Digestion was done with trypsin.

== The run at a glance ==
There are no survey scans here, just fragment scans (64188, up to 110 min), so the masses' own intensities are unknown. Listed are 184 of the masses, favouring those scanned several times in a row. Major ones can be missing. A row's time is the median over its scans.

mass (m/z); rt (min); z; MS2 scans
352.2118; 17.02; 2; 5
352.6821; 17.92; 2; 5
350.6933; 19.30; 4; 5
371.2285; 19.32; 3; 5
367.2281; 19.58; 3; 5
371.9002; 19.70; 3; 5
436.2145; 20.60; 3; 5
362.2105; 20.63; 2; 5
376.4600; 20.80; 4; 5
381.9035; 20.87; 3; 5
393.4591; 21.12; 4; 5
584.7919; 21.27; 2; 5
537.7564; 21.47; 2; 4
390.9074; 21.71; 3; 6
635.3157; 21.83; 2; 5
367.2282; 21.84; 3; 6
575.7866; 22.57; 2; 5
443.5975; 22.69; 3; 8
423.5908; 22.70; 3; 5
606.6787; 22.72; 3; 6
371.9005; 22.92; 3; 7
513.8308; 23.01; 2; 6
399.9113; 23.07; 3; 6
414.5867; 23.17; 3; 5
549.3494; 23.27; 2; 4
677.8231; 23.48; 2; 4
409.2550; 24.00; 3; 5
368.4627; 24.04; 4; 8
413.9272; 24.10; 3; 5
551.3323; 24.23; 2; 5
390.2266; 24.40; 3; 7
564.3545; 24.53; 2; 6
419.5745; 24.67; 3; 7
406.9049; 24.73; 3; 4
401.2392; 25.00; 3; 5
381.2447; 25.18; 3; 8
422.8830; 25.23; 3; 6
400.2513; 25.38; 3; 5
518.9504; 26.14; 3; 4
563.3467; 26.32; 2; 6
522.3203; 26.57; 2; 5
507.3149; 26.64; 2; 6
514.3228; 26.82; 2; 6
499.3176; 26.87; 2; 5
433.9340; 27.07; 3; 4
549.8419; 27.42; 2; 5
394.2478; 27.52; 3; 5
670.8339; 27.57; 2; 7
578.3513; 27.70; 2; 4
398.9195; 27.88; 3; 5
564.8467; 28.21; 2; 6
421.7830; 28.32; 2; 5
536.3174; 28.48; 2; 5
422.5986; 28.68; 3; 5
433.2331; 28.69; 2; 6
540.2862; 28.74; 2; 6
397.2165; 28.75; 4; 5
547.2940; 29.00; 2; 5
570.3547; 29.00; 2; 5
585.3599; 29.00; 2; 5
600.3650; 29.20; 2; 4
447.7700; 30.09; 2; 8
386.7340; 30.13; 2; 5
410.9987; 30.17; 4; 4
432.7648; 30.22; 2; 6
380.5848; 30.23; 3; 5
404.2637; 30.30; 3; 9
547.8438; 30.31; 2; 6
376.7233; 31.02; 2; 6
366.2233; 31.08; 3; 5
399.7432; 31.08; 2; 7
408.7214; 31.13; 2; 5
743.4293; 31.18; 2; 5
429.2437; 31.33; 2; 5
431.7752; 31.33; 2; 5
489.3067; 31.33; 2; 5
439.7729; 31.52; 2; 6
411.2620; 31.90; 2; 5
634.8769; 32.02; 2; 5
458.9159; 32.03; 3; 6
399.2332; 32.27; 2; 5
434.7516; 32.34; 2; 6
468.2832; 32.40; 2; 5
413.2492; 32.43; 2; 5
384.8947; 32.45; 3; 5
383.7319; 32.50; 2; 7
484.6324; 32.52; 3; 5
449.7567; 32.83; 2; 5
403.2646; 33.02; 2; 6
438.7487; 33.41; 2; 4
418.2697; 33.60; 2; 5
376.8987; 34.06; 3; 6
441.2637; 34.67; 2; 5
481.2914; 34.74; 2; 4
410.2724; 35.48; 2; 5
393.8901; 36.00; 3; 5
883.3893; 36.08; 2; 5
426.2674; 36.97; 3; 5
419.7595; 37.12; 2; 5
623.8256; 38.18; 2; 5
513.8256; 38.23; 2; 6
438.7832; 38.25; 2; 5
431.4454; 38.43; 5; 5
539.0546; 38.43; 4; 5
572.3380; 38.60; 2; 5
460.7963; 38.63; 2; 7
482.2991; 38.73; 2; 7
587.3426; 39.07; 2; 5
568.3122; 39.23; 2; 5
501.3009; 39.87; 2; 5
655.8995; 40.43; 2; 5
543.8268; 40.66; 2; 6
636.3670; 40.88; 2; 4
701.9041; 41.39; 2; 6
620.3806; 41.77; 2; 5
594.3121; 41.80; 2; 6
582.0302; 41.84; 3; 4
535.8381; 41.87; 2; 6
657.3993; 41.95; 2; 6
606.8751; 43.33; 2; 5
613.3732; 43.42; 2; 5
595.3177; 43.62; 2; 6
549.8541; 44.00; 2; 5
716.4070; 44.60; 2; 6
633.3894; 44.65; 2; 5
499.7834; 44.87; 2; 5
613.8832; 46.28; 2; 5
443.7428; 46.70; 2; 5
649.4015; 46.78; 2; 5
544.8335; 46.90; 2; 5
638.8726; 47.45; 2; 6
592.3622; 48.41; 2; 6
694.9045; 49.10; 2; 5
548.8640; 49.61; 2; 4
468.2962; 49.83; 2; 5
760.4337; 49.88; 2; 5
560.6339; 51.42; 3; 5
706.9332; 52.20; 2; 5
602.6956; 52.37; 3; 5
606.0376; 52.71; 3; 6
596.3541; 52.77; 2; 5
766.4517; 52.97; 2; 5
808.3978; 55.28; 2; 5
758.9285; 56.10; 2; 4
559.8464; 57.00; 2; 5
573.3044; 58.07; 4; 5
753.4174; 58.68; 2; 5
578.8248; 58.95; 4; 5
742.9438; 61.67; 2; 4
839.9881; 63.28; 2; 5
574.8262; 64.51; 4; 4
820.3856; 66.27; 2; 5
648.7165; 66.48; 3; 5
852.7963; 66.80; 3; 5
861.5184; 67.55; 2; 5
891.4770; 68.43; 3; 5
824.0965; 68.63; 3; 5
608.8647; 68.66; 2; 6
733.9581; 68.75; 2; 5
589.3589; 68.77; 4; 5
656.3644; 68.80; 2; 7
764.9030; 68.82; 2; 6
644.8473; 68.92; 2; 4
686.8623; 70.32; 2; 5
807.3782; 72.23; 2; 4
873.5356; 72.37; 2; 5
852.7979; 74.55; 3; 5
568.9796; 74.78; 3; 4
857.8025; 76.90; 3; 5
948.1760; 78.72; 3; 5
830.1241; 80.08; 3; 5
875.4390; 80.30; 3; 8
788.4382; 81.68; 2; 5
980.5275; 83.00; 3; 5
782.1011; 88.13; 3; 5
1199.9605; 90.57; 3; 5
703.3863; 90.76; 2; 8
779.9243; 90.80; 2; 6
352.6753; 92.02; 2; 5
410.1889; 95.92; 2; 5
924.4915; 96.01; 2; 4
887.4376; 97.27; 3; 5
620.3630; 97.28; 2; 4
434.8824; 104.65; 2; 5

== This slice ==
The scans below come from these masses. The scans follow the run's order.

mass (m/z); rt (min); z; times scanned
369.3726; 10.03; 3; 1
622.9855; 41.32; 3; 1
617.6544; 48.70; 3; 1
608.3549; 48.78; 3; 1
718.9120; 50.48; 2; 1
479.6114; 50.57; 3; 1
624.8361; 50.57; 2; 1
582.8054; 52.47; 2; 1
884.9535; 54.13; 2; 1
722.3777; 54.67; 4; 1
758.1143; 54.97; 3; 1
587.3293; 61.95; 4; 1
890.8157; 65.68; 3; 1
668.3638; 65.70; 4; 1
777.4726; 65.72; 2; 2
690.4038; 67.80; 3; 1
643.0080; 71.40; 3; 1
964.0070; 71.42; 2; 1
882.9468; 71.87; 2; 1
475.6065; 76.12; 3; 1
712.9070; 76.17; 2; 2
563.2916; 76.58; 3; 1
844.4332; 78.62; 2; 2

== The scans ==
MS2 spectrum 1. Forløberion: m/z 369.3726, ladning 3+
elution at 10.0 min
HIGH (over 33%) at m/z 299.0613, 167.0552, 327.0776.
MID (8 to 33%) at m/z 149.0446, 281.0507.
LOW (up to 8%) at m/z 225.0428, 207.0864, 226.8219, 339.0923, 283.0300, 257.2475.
Assignment: unidentified

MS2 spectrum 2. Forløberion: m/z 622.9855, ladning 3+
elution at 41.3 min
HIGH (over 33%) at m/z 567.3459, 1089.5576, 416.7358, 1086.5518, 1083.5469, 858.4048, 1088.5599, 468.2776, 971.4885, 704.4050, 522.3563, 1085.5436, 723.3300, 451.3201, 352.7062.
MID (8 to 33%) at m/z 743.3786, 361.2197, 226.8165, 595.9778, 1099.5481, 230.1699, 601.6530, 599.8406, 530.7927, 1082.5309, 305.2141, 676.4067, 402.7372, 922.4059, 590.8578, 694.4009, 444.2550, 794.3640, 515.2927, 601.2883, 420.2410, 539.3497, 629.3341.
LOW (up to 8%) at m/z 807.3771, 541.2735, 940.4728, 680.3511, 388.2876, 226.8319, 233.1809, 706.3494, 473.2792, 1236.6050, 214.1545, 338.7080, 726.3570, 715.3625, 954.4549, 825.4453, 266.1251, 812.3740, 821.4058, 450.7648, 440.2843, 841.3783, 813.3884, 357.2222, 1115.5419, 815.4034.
Assignment: (tmtpro)-YVHQLDNNASVM(ox)R
Probability: 99%
Fragment matches:
- 807.3771: y(7)
- 922.4059: y(8) +D
- 468.2776: b(1) +(tmtpro)-Y
- 567.3459: b(2) +V
- 704.4050: b(3) +H
- 352.7062: b(3)++
- 416.7358: b(4)++ +Q
- 473.2792: b(5)++ +L
- 530.7927: b(6)++ +D
- 680.3511: b(9)++ +NNA
- 357.2222: y(3)-CH4SO
- 444.2550: y(4)-CH4SO
- 515.2927: y(5)-CH4SO
- 629.3341: y(6)-CH4SO
- 743.3786: y(7)-CH4SO
- 858.4048: y(8)-CH4SO
- 971.4885: y(9)-CH4SO
- 1099.5481: y(10)-CH4SO
- 1236.6050: y(11)-CH4SO
- 440.2843: a(1)
- 539.3497: a(2)
- 676.4067: a(3)
- 601.6530: p-CH4SO+++
- 305.2141: intact tag

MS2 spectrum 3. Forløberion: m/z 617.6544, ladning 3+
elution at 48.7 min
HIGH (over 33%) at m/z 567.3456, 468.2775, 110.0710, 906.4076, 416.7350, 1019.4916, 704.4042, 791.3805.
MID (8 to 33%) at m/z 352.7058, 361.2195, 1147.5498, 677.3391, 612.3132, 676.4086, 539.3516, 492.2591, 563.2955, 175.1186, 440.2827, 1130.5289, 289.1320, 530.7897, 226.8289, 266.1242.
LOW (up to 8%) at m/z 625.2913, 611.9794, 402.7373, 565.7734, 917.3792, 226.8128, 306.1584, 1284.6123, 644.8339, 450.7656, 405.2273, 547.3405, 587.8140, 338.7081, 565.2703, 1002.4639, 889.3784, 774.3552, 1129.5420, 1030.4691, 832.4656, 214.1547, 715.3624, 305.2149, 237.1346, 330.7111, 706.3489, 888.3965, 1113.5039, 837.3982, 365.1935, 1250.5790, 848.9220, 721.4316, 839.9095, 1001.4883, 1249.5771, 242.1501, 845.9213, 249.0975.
Against scan 2, this peptide measures about 15.99 Da lighter. Recurring here: scan 2's b(1), b(2), b(3), b(3)++, b(4)++ and b(6)++. Moved by the same mass: scan 2's y(7) to 791.3805, y(8) to 906.4076.
Assignment: (tmtpro)-YVHQLDNNASVMR
Probability: 99%
Fragment matches:
- 175.1186: y(1) +R
- 306.1584: y(2) +M
- 405.2273: y(3) +V
- 492.2591: y(4) +S
- 563.2955: y(5) +A
- 677.3391: y(6) +N
- 791.3805: y(7) +N
- 906.4076: y(8) +D
- 1019.4916: y(9) +L
- 1147.5498: y(10) +Q
- 1284.6123: y(11) +H
- 468.2775: b(1) +(tmtpro)-Y
- 567.3456: b(2) +V
- 704.4042: b(3) +H
- 352.7058: b(3)++
- 832.4656: b(4) +Q
- 416.7350: b(4)++
- 530.7897: b(6)++ +LD
- 587.8140: b(7)++ +N
- 644.8339: b(8)++ +N
- 289.1320: y(2)-NH3
- 774.3552: y(7)-NH3
- 888.3965: y(8)-H2O
- 889.3784: y(8)-NH3
- 1001.4883: y(9)-H2O
- 1002.4639: y(9)-NH3
- 1129.5420: y(10)-H2O
- 1130.5289: y(10)-NH3
- 565.2703: y(10)-H2O++
- 440.2827: a(1)
- 539.3516: a(2)
- 676.4086: a(3)
- 611.9794: p-NH3+++
- 214.1547: internal QL-CO
- 237.1346: internal VH
- 242.1501: internal QL
- 266.1242: internal HQ
- 365.1935: internal VHQ
- 110.0710: imm H
- 305.2149: intact tag
- 565.7734: y(10)-H2O++ iso1
- 612.3132: p-NH3+++ iso1

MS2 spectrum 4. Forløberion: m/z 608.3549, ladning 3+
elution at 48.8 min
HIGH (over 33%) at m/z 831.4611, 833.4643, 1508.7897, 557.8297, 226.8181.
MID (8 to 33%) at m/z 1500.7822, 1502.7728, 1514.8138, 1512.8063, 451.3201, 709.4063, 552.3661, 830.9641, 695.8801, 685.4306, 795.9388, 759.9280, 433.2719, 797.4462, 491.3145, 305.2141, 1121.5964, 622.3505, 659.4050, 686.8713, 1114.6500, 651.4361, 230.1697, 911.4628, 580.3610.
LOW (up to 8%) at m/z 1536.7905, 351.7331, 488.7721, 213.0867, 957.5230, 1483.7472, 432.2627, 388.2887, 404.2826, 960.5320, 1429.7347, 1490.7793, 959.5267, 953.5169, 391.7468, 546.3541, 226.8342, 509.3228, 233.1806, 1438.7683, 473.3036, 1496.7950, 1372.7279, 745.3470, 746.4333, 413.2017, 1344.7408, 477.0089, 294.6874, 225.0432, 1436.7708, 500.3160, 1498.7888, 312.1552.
Assignment: (tmtpro)-QIRPLSDEEK(tmtpro)
Probability: 99%
Fragment matches:
- 451.3201: y(1) +K(tmtpro)
- 580.3610: y(2) +E
- 709.4063: y(3) +E
- 911.4628: y(5) +SD
- 1121.5964: y(7) +PL
- 433.2719: b(1) +(tmtpro)-Q
- 546.3541: b(2) +I
- 351.7331: b(3)++ +R
- 500.3160: b(6)++ +PLS
- 1114.6500: b(7) +D
- 557.8297: b(7)++
- 622.3505: b(8)++ +E
- 1372.7279: b(9) +E
- 686.8713: b(9)++
- 685.4306: b(3)-NH3
- 391.7468: b(4)-NH3++
- 491.3145: b(6)-H2O++
- 1344.7408: a(9)
- 413.2017: internal PLSD
- 305.2141: intact tag

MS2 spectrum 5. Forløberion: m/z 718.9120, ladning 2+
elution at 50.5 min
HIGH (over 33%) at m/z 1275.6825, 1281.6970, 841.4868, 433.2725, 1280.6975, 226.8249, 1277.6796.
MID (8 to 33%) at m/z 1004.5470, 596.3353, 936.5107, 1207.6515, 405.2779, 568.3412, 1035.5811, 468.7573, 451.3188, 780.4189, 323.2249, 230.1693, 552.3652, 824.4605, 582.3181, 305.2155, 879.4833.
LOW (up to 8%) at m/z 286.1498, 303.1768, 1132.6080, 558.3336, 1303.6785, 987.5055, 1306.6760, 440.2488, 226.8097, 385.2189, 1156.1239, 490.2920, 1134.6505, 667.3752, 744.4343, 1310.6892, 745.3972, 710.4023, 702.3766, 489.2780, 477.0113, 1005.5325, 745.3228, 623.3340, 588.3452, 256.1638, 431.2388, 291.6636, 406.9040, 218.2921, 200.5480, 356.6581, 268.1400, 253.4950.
Assignment: (tmtpro)-QYPSVGVVQR
Probability: 99%
Fragment matches:
- 303.1768: y(2) +QR
- 558.3336: y(5) +GVV
- 744.4343: y(7) +SV
- 841.4868: y(8) +P
- 1004.5470: y(9) +Y
- 433.2725: b(1) +(tmtpro)-Q
- 596.3353: b(2) +Y
- 780.4189: b(4) +PS
- 879.4833: b(5) +V
- 936.5107: b(6) +G
- 1035.5811: b(7) +V
- 1134.6505: b(8) +V
- 286.1498: y(2)-NH3
- 385.2189: y(3)-NH3
- 824.4605: y(8)-NH3
- 405.2779: a(1)
- 568.3412: a(2)
- 710.4023: p-NH3++
- 256.1638: internal VGV
- 440.2488: internal PSVGV
- 305.2155: intact tag

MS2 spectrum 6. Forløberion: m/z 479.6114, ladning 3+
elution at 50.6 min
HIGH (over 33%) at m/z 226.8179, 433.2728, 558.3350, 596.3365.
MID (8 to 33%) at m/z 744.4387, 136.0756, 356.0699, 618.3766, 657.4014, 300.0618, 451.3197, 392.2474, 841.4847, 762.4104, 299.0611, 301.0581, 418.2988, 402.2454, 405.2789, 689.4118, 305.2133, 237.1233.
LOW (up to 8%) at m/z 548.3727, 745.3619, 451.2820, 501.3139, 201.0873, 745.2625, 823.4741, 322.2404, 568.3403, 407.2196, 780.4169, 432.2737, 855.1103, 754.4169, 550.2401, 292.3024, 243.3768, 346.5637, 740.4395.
The same neutral mass as scan 5, at another charge and at about the same time. Shared peaks include that scan's b(1), b(2), b(4), y(5), y(7) and y(8).
Assignment: (tmtpro)-QYPSVGVVQR
Probability: 99%
Fragment matches:
- 402.2454: y(3) +VQR
- 501.3139: y(4) +V
- 558.3350: y(5) +G
- 657.4014: y(6) +V
- 744.4387: y(7) +S
- 841.4847: y(8) +P
- 433.2728: b(1) +(tmtpro)-Q
- 596.3365: b(2) +Y
- 780.4169: b(4) +PS
- 823.4741: y(8)-H2O
- 762.4104: b(4)-H2O
- 405.2789: a(1)
- 568.3403: a(2)
- 136.0756: imm Y
- 305.2133: intact tag

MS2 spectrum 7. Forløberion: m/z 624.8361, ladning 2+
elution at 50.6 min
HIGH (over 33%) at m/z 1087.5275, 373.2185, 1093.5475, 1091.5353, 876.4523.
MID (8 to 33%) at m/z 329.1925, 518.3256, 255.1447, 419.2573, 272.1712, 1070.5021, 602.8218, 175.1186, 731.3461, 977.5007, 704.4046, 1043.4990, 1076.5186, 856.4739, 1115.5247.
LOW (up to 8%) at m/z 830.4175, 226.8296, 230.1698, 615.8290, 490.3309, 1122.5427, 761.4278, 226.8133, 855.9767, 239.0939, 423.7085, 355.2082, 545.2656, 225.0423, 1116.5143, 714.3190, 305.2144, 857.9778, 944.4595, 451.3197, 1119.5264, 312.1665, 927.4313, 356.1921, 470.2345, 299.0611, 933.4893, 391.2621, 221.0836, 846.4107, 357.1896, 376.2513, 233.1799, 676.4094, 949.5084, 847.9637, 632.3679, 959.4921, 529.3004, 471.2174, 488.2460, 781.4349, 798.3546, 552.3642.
Assignment: (tmtpro)-NVWGDTPR
Probability: 99%
Fragment matches:
- 175.1186: y(1) +R
- 272.1712: y(2) +P
- 373.2185: y(3) +T
- 488.2460: y(4) +D
- 545.2656: y(5) +G
- 731.3461: y(6) +W
- 830.4175: y(7) +V
- 419.2573: b(1) +(tmtpro)-N
- 518.3256: b(2) +V
- 704.4046: b(3) +W
- 761.4278: b(4) +G
- 876.4523: b(5) +D
- 977.5007: b(6) +T
- 255.1447: y(2)-NH3
- 355.2082: y(3)-H2O
- 356.1921: y(3)-NH3
- 470.2345: y(4)-H2O
- 471.2174: y(4)-NH3
- 714.3190: y(6)-NH3
- 959.4921: b(6)-H2O
- 391.2621: a(1)
- 490.3309: a(2)
- 676.4094: a(3)
- 949.5084: a(6)
- 615.8290: p-H2O++
- 305.2144: intact tag

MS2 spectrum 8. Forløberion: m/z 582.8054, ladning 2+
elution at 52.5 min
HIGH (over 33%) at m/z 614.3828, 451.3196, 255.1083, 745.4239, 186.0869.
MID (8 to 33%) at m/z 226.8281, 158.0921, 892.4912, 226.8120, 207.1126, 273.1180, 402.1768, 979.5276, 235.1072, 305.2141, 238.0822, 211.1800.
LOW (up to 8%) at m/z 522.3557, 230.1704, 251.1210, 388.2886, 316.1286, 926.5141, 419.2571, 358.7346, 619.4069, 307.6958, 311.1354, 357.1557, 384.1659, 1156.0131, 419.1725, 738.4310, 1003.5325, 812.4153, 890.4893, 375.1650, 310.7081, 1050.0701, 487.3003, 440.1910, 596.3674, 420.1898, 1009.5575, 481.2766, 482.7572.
Assignment: NASFMYK(tmtpro)
Probability: 98%
Fragment matches:
- 451.3196: y(1) +K(tmtpro)
- 614.3828: y(2) +Y
- 745.4239: y(3) +M
- 892.4912: y(4) +F
- 979.5276: y(5) +S
- 186.0869: b(2) +NA
- 273.1180: b(3) +S
- 420.1898: b(4) +F
- 255.1083: b(3)-H2O
- 402.1768: b(4)-H2O
- 158.0921: a(2)
- 207.1126: internal SF-CO
- 235.1072: internal SF
- 305.2141: intact tag

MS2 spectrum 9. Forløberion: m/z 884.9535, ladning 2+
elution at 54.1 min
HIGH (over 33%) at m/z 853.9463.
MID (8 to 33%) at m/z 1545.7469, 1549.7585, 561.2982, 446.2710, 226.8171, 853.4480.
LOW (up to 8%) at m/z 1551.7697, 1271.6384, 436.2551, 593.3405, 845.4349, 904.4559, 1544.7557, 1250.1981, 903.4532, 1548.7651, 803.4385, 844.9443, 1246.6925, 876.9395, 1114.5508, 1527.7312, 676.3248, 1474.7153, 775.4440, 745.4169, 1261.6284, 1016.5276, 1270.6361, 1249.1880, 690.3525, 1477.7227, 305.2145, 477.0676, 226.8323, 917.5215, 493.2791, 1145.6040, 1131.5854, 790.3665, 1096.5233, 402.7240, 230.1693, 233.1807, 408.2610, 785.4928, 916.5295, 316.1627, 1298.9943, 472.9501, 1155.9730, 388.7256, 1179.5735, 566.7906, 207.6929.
Assignment: no confident match

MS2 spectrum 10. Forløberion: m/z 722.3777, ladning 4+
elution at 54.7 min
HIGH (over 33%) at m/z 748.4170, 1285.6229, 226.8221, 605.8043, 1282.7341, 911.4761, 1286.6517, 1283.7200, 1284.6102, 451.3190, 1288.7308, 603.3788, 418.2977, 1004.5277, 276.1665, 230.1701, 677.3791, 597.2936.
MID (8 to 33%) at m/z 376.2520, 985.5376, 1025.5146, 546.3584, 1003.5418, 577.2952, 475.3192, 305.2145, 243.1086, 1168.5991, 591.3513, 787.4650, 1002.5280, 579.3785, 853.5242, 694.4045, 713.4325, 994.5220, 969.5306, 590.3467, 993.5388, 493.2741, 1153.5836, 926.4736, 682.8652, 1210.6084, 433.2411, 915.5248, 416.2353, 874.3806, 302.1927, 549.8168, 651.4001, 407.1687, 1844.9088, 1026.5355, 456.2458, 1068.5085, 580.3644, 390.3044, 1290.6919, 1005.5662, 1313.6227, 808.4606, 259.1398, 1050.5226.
Assignment: (tmtpro)-LQGPSQLSYQ(deam)DHELPGHDQK(tmtpro)
Probability: 80%
Close rivals: (tmtpro)-LQGPSQ(deam)LSYQDHELPGHDQK(tmtpro) (confidence 5%)
Fragment matches, assuming the first:
- 451.3190: y(1) +K(tmtpro)
- 579.3785: y(2) +Q
- 694.4045: y(3) +D
- 416.2353: y(4)++ +H
- 985.5376: y(6) +PG
- 493.2741: y(6)++
- 549.8168: y(7)++ +L
- 682.8652: y(9)++ +HE
- 1050.5226: y(15)++
- 418.2977: b(1) +(tmtpro)-L
- 546.3584: b(2) +Q
- 603.3788: b(3) +G
- 787.4650: b(5) +PS
- 915.5248: b(6) +Q
- 677.3791: y(3)-NH3
- 390.3044: a(1)
- 407.1687: internal PGHD
- 305.2145: intact tag

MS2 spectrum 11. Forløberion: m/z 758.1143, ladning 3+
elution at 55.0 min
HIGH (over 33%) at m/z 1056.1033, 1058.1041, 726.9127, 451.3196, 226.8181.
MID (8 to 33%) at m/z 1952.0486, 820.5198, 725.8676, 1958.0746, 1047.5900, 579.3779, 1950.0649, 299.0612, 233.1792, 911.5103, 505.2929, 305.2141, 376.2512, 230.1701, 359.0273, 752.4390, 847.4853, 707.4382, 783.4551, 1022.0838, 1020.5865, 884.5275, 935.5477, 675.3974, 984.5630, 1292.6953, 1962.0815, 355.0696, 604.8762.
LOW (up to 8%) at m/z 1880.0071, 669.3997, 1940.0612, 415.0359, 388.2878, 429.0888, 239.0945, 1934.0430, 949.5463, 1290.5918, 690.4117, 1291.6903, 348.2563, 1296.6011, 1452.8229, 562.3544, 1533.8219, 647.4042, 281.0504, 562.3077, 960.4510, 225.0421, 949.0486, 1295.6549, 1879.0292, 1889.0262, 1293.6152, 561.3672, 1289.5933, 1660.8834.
Assignment: (tmtpro)-AEGITK(tmtpro)EDLQQK(tmtpro)
Probability: 99%
Fragment matches:
- 451.3196: y(1) +K(tmtpro)
- 579.3779: y(2) +Q
- 707.4382: y(3) +Q
- 820.5198: y(4) +L
- 935.5477: y(5) +D
- 884.5275: y(10)++
- 949.0486: y(11)++ +E
- 376.2512: b(1) +(tmtpro)-A
- 505.2929: b(2) +E
- 675.3974: b(4) +GI
- 604.8762: b(6)++ +TK(tmtpro)
- 669.3997: b(7)++ +E
- 1452.8229: b(8) +D
- 726.9127: b(8)++
- 783.4551: b(9)++ +L
- 847.4853: b(10)++ +Q
- 911.5103: b(11)++ +Q
- 561.3672: y(2)-H2O
- 562.3544: y(2)-NH3
- 690.4117: y(3)-NH3
- 348.2563: a(1)
- 647.4042: a(4)
- 752.4390: p-NH3+++
- 305.2141: intact tag
- 949.5463: y(11)++ iso1

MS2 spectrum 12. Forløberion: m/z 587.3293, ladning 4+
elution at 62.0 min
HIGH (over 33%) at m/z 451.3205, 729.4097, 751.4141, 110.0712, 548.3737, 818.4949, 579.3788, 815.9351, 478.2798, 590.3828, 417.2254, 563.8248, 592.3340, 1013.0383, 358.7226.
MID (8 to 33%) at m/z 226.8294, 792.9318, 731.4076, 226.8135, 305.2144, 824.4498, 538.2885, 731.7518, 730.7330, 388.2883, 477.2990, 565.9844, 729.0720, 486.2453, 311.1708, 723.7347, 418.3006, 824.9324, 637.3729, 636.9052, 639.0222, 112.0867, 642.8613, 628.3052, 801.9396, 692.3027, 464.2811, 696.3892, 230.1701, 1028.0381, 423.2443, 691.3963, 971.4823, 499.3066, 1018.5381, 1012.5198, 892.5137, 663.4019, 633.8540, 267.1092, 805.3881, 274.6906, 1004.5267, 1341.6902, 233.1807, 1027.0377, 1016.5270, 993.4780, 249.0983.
Assignment: (tmtpro)-EMK(tmtpro)EFLDEHQK(tmtpro)
Probability: 99%
Fragment matches:
- 451.3205: y(1) +K(tmtpro)
- 579.3788: y(2) +Q
- 358.7226: y(3)++ +H
- 423.2443: y(4)++ +E
- 499.3066: b(3)++ +(tmtpro)-EMK(tmtpro)
- 563.8248: b(4)++ +E
- 751.4141: b(7)++ +FLD
- 815.9351: b(8)++ +E
- 110.0712: imm H
- 305.2144: intact tag

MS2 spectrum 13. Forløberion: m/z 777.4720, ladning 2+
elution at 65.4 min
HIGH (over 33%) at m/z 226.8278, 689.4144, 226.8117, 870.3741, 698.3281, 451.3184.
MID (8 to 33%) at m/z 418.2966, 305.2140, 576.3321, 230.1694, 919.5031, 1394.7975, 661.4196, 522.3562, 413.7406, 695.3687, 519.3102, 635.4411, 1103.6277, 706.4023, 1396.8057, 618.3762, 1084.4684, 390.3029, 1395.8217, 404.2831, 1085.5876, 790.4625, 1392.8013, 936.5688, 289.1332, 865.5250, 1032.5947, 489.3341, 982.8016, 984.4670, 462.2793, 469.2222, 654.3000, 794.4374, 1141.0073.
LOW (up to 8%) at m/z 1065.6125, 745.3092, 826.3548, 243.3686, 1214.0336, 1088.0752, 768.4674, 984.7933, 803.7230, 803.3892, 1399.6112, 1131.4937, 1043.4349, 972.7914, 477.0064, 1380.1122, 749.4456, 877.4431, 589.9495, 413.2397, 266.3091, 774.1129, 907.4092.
Assignment: (tmtpro)-LAEATELAK(tmtpro)
Probability: 99%
Fragment matches:
- 451.3184: y(1) +K(tmtpro)
- 522.3562: y(2) +A
- 635.4411: y(3) +L
- 865.5250: y(5) +TE
- 936.5688: y(6) +A
- 1065.6125: y(7) +E
- 418.2966: b(1) +(tmtpro)-L
- 489.3341: b(2) +A
- 618.3762: b(3) +E
- 689.4144: b(4) +A
- 790.4625: b(5) +T
- 919.5031: b(6) +E
- 1032.5947: b(7) +L
- 1103.6277: b(8) +A
- 390.3029: a(1)
- 661.4196: a(4)
- 768.4674: p-H2O++
- 305.2140: intact tag

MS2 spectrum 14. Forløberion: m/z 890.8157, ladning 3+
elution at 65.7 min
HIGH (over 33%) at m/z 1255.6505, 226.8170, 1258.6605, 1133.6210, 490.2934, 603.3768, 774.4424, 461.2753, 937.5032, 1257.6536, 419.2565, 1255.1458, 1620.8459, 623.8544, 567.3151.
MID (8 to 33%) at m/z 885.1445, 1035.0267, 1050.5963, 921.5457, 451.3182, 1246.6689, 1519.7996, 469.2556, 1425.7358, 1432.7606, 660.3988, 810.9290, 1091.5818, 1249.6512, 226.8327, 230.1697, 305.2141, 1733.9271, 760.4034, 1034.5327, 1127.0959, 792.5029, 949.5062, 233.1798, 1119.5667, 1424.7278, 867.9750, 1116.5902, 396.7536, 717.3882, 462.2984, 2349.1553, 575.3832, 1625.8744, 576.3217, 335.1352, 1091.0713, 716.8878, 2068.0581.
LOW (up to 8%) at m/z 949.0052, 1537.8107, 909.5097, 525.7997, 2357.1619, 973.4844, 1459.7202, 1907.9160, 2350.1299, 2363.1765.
Assignment: (tmtpro)-NAIGNYITSGELPDENARK(tmtpro)
Probability: 99%
Fragment matches:
- 451.3182: y(1) +K(tmtpro)
- 792.5029: y(4) +NAR
- 396.7536: y(4)++
- 921.5457: y(5) +E
- 461.2753: y(5)++
- 1133.6210: y(7) +PD
- 567.3151: y(7)++
- 623.8544: y(8)++ +L
- 1432.7606: y(10) +GE
- 716.8878: y(10)++
- 1519.7996: y(11) +S
- 760.4034: y(11)++
- 1620.8459: y(12) +T
- 810.9290: y(12)++
- 1733.9271: y(13) +I
- 949.0052: y(14)++ +Y
- 2068.0581: y(16) +GN
- 1034.5327: y(16)++
- 1091.0713: y(17)++ +I
- 419.2565: b(1) +(tmtpro)-N
- 490.2934: b(2) +A
- 603.3768: b(3) +I
- 660.3988: b(4) +G
- 774.4424: b(5) +N
- 937.5032: b(6) +Y
- 1050.5963: b(7) +I
- 1424.7278: b(11)
- 1537.8107: b(12) +L
- 1116.5902: y(7)-NH3
- 462.2984: a(2)
- 575.3832: a(3)
- 909.5097: a(6)
- 885.1445: p-NH3+++
- 335.1352: internal GNY
- 305.2141: intact tag
- 717.3882: y(10)++ iso1
- 949.5062: y(14)++ iso1
- 1035.0267: y(16)++ iso1
- 1091.5818: y(17)++ iso1

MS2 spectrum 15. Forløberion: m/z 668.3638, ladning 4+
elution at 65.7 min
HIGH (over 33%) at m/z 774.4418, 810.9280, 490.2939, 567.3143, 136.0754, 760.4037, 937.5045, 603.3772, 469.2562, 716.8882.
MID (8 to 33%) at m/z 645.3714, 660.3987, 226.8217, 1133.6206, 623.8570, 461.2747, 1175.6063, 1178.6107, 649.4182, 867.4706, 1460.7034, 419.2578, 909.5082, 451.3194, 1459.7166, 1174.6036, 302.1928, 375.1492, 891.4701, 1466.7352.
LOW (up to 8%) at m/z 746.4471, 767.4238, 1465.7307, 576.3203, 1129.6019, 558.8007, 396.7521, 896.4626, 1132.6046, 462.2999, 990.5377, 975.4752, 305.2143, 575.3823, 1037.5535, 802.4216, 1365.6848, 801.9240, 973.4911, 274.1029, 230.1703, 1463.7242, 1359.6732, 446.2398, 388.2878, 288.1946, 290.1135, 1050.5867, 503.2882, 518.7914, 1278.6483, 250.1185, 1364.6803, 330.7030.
The same neutral mass as scan 14, at another charge and at about the same time. Recurring here: that scan's y(4)++, y(5)++, y(7), y(7)++, y(8)++, y(10)++, y(11)++ and y(12)++.
Assignment: (tmtpro)-NAIGNYITSGELPDENARK(tmtpro)
Probability: 99%
Fragment matches:
- 451.3194: y(1) +K(tmtpro)
- 226.8217: y(3)+++ +AR
- 396.7521: y(4)++ +N
- 461.2747: y(5)++ +E
- 518.7914: y(6)++ +D
- 1133.6206: y(7) +P
- 567.3143: y(7)++
- 623.8570: y(8)++ +L
- 716.8882: y(10)++ +GE
- 760.4037: y(11)++ +S
- 810.9280: y(12)++ +T
- 867.4706: y(13)++ +I
- 419.2578: b(1) +(tmtpro)-N
- 490.2939: b(2) +A
- 603.3772: b(3) +I
- 660.3987: b(4) +G
- 774.4418: b(5) +N
- 937.5045: b(6) +Y
- 1050.5867: b(7) +I
- 558.8007: y(7)-NH3++
- 801.9240: y(12)-H2O++
- 802.4216: y(12)-NH3++
- 462.2999: a(2)
- 575.3823: a(3)
- 746.4471: a(5)
- 909.5082: a(6)
- 274.1029: internal SGE
- 375.1492: internal TSGE
- 136.0754: imm Y
- 305.2143: intact tag

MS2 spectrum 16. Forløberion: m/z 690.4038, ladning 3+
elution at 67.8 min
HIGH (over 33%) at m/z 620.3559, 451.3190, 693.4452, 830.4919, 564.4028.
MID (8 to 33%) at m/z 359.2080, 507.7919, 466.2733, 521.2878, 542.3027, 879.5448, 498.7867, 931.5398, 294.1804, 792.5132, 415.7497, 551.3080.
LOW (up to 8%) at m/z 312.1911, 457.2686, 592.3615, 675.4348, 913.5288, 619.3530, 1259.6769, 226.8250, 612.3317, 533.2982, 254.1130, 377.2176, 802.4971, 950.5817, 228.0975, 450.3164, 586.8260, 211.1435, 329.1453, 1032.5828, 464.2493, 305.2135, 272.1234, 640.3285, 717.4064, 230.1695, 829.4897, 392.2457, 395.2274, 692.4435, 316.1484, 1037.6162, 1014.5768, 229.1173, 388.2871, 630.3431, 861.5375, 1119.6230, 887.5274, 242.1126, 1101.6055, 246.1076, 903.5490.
Assignment: (tmtpro)-SEVPLTTSASVEIK(tmtpro)
Probability: 99%
Fragment matches:
- 451.3190: y(1) +K(tmtpro)
- 564.4028: y(2) +I
- 693.4452: y(3) +E
- 792.5132: y(4) +V
- 879.5448: y(5) +S
- 950.5817: y(6) +A
- 1037.6162: y(7) +S
- 392.2457: b(1) +(tmtpro)-S
- 521.2878: b(2) +E
- 620.3559: b(3) +V
- 717.4064: b(4) +P
- 830.4919: b(5) +L
- 931.5398: b(6) +T
- 1032.5828: b(7) +T
- 1119.6230: b(8) +S
- 675.4348: y(3)-H2O
- 861.5375: y(5)-H2O
- 913.5288: b(6)-H2O
- 1014.5768: b(7)-H2O
- 1101.6055: b(8)-H2O
- 1259.6769: b(10)-H2O
- 592.3615: a(3)
- 802.4971: a(5)
- 903.5490: a(6)
- 211.1435: internal PL
- 228.0975: internal SAS-H2O
- 229.1173: internal EV
- 246.1076: internal SAS
- 294.1804: internal PLT-H2O
- 312.1911: internal PLT
- 316.1484: internal SVE
- 305.2135: intact tag

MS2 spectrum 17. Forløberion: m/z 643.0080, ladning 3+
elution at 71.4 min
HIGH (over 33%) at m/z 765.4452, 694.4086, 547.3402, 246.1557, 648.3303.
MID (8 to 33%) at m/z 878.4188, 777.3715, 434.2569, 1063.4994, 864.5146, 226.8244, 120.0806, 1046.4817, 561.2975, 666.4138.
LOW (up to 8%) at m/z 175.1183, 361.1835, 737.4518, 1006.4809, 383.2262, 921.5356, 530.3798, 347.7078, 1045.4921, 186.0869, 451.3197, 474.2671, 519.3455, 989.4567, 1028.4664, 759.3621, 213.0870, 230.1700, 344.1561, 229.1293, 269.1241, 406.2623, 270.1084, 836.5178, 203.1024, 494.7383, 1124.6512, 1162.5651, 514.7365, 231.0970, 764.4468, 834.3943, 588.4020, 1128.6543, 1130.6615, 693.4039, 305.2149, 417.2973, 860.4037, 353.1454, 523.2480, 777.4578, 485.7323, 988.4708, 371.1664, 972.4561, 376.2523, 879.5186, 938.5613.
Assignment: (tmtpro)-ELFAVGQTESSLDAR
Probability: 99%
Fragment matches:
- 175.1183: y(1) +R
- 246.1557: y(2) +A
- 361.1835: y(3) +D
- 474.2671: y(4) +L
- 561.2975: y(5) +S
- 648.3303: y(6) +S
- 777.3715: y(7) +E
- 878.4188: y(8) +T
- 1006.4809: y(9) +Q
- 1063.4994: y(10) +G
- 1162.5651: y(11) +V
- 434.2569: b(1) +(tmtpro)-E
- 547.3402: b(2) +L
- 694.4086: b(3) +F
- 765.4452: b(4) +A
- 864.5146: b(5) +V
- 921.5356: b(6) +G
- 229.1293: y(2)-NH3
- 344.1561: y(3)-NH3
- 759.3621: y(7)-H2O
- 860.4037: y(8)-H2O
- 988.4708: y(9)-H2O
- 989.4567: y(9)-NH3
- 494.7383: y(9)-H2O++
- 1045.4921: y(10)-H2O
- 1046.4817: y(10)-NH3
- 523.2480: y(10)-H2O++
- 406.2623: a(1)
- 519.3455: a(2)
- 666.4138: a(3)
- 737.4518: a(4)
- 836.5178: a(5)
- 186.0869: internal GQ
- 203.1024: internal TE-CO
- 213.0870: internal TE-H2O
- 231.0970: internal TE
- 120.0806: imm F
- 305.2149: intact tag

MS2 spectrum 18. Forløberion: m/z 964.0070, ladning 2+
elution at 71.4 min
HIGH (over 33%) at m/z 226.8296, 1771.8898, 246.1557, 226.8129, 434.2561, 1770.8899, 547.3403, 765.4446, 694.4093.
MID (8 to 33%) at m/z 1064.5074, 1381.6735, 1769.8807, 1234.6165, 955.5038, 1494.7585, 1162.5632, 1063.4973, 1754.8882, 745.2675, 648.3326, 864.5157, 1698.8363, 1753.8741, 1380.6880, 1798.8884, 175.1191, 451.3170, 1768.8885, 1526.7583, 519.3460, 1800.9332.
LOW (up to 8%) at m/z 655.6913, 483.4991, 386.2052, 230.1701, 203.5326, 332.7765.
Same neutral mass as scan 17, in a different charge state and at about the same time. Recurring here: that scan's b(3), b(4), b(5), y(1), y(2), y(6), y(10) and y(11).
Assignment: (tmtpro)-ELFAVGQTESSLDAR
Probability: 99%
Fragment matches:
- 175.1191: y(1) +R
- 246.1557: y(2) +A
- 648.3326: y(6)
- 1063.4973: y(10)
- 1162.5632: y(11) +V
- 1380.6880: y(13) +FA
- 434.2561: b(1) +(tmtpro)-E
- 547.3403: b(2) +L
- 694.4093: b(3) +F
- 765.4446: b(4) +A
- 864.5157: b(5) +V
- 519.3460: a(2)
- 955.5038: p-NH3++
- 386.2052: internal VGQT

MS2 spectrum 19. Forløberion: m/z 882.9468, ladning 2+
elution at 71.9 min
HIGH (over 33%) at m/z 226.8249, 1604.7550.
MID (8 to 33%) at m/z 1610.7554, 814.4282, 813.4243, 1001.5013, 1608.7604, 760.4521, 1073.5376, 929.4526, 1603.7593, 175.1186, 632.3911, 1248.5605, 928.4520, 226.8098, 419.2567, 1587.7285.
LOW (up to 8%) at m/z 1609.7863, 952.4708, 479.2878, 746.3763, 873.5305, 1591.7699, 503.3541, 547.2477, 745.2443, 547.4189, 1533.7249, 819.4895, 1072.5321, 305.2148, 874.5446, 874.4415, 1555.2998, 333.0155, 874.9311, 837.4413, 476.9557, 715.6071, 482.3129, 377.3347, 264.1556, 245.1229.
Assignment: (tmtpro)-NVGFDDQLYFSR
Probability: 90%
Fragment matches:
- 175.1186: y(1) +R
- 813.4243: y(6)
- 928.4520: y(7) +D
- 419.2567: b(1) +(tmtpro)-N
- 837.4413: b(5)
- 952.4708: b(6) +D
- 245.1229: y(2)-NH3
- 305.2148: intact tag
- 814.4282: y(6) iso1
- 929.4526: y(7) iso1
Likely co-fragmented peptide: (tmtpro)-VVEQITLDGSNIAPSAPAAASSSR (3+, m/z 882.47): b(2) 503.3541, b(3) 632.3911, y(8) 746.3763, b(4) 760.4521, b(5) 873.5305, y(11) 1001.5013, y(12) 1072.5321

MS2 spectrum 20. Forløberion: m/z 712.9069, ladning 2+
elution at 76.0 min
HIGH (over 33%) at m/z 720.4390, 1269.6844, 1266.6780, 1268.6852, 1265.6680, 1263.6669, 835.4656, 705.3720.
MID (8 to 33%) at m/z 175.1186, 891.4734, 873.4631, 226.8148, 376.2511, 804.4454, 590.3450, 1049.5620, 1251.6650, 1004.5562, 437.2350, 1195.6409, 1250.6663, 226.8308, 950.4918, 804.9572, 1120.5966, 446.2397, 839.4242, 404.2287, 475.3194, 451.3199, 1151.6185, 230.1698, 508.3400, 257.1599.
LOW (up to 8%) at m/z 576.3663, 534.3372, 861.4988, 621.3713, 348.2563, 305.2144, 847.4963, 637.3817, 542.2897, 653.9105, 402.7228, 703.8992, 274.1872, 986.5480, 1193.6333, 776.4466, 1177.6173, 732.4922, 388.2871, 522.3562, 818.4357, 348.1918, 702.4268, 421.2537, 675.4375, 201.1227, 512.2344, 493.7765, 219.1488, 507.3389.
Assignment: (tmtpro)-AVDDVSLFVR
Probability: 99%
Fragment matches:
- 175.1186: y(1) +R
- 274.1872: y(2) +V
- 421.2537: y(3) +F
- 534.3372: y(4) +L
- 621.3713: y(5) +S
- 720.4390: y(6) +V
- 835.4656: y(7) +D
- 950.4918: y(8) +D
- 1049.5620: y(9) +V
- 376.2511: b(1) +(tmtpro)-A
- 475.3194: b(2) +V
- 590.3450: b(3) +D
- 705.3720: b(4) +D
- 804.4454: b(5) +V
- 891.4734: b(6) +S
- 1004.5562: b(7) +L
- 1151.6185: b(8) +F
- 257.1599: y(2)-NH3
- 404.2287: y(3)-NH3
- 702.4268: y(6)-H2O
- 818.4357: y(7)-NH3
- 873.4631: b(6)-H2O
- 986.5480: b(7)-H2O
- 348.2563: a(1)
- 776.4466: a(5)
- 703.8992: p-H2O++
- 201.1227: internal SL
- 348.1918: internal SLF
- 305.2144: intact tag

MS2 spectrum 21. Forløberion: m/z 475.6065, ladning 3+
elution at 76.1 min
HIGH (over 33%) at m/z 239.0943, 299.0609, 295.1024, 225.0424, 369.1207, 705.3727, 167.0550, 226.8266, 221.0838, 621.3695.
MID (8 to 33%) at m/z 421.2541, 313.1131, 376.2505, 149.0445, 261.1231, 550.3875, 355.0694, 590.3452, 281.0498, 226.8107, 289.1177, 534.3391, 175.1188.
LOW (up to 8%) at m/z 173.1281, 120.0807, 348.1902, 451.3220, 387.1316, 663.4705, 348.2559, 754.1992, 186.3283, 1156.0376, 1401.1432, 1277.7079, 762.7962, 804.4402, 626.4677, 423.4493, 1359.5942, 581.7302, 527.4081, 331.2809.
The same neutral mass as scan 20, at another charge and at about the same time. The peaks in common include scan 20's b(1), b(3), b(4), b(5), y(1), y(3), y(4) and y(5).
Assignment: (tmtpro)-AVDDVSLFVR
Probability: 99%
Fragment matches:
- 175.1188: y(1) +R
- 421.2541: y(3) +FV
- 534.3391: y(4) +L
- 621.3695: y(5) +S
- 376.2505: b(1) +(tmtpro)-A
- 590.3452: b(3) +VD
- 705.3727: b(4) +D
- 804.4402: b(5) +V
- 348.2559: a(1)
- 120.0807: imm F

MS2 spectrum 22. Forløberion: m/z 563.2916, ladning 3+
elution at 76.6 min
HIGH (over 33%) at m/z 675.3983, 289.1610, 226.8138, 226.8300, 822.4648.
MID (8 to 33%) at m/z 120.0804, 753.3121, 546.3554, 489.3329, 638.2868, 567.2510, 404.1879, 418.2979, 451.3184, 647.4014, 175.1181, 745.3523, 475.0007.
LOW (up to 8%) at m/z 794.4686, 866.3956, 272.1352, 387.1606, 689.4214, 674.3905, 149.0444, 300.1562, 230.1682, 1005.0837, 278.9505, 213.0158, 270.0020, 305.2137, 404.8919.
Assignment: (tmtpro)-LAGEFLDAYN(deam)NR
Probability: 99%
Fragment matches:
- 175.1181: y(1) +R
- 289.1610: y(2) +N
- 404.1879: y(3) +N(deam)
- 567.2510: y(4) +Y
- 638.2868: y(5) +A
- 753.3121: y(6) +D
- 866.3956: y(7) +L
- 418.2979: b(1) +(tmtpro)-L
- 489.3329: b(2) +A
- 546.3554: b(3) +G
- 675.3983: b(4) +E
- 822.4648: b(5) +F
- 272.1352: y(2)-NH3
- 387.1606: y(3)-NH3
- 647.4014: a(4)
- 794.4686: a(5)
- 300.1562: internal LDA
- 120.0804: imm F
- 305.2137: intact tag

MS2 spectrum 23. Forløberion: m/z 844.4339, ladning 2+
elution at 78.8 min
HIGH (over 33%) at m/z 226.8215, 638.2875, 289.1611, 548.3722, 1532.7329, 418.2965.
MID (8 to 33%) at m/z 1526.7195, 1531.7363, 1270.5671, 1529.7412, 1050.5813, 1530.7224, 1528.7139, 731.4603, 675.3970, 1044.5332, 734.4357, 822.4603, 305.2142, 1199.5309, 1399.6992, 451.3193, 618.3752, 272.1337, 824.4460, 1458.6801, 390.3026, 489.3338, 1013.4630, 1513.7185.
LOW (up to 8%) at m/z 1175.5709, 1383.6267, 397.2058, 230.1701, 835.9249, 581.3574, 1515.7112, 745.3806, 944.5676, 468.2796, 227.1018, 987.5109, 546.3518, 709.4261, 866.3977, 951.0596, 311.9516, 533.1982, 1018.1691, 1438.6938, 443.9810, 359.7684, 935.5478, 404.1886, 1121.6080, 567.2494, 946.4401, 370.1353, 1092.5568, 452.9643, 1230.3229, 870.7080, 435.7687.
The same neutral mass as scan 22, in a different charge state, but 2 min later. The peaks in common include that scan's b(3), b(4), b(5), y(2), y(3), y(4), y(5) and y(7).
Assignment: (tmtpro)-LAGEFLDAYN(deam)NR
Probability: 99%
Fragment matches:
- 289.1611: y(2) +NR
- 404.1886: y(3) +N(deam)
- 567.2494: y(4) +Y
- 638.2875: y(5) +A
- 866.3977: y(7) +LD
- 1013.4630: y(8) +F
- 1199.5309: y(10) +GE
- 1270.5671: y(11) +A
- 418.2965: b(1) +(tmtpro)-L
- 489.3338: b(2) +A
- 546.3518: b(3) +G
- 675.3970: b(4) +E
- 822.4603: b(5) +F
- 935.5478: b(6) +L
- 1050.5813: b(7) +D
- 1121.6080: b(8) +A
- 1399.6992: b(10) +YN(deam)
- 272.1337: y(2)-NH3
- 390.3026: a(1)
- 835.9249: p-NH3++
- 305.2142: intact tag

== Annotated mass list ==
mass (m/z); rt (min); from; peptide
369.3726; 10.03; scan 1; unknown
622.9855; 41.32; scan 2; (tmtpro)-YVHQLDNNASVM(ox)R
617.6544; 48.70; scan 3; (tmtpro)-YVHQLDNNASVMR
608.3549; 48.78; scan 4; (tmtpro)-QIRPLSDEEK(tmtpro)
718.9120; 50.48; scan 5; (tmtpro)-QYPSVGVVQR
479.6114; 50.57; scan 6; (tmtpro)-QYPSVGVVQR
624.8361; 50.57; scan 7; (tmtpro)-NVWGDTPR
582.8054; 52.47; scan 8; NASFMYK(tmtpro)
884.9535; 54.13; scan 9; unknown
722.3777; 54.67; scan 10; (tmtpro)-LQGPSQLSYQ(deam)DHELPGHDQK(tmtpro) (uncertain)
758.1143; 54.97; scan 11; (tmtpro)-AEGITK(tmtpro)EDLQQK(tmtpro)
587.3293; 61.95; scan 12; (tmtpro)-EMK(tmtpro)EFLDEHQK(tmtpro)
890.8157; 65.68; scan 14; (tmtpro)-NAIGNYITSGELPDENARK(tmtpro)
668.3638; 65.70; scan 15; (tmtpro)-NAIGNYITSGELPDENARK(tmtpro)
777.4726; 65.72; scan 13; (tmtpro)-LAEATELAK(tmtpro)
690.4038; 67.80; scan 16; (tmtpro)-SEVPLTTSASVEIK(tmtpro)
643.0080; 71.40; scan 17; (tmtpro)-ELFAVGQTESSLDAR
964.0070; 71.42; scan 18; (tmtpro)-ELFAVGQTESSLDAR
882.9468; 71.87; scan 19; (tmtpro)-NVGFDDQLYFSR
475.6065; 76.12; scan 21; (tmtpro)-AVDDVSLFVR
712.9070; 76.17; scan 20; (tmtpro)-AVDDVSLFVR
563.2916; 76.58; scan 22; (tmtpro)-LAGEFLDAYN(deam)NR
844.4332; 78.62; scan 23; (tmtpro)-LAGEFLDAYN(deam)NR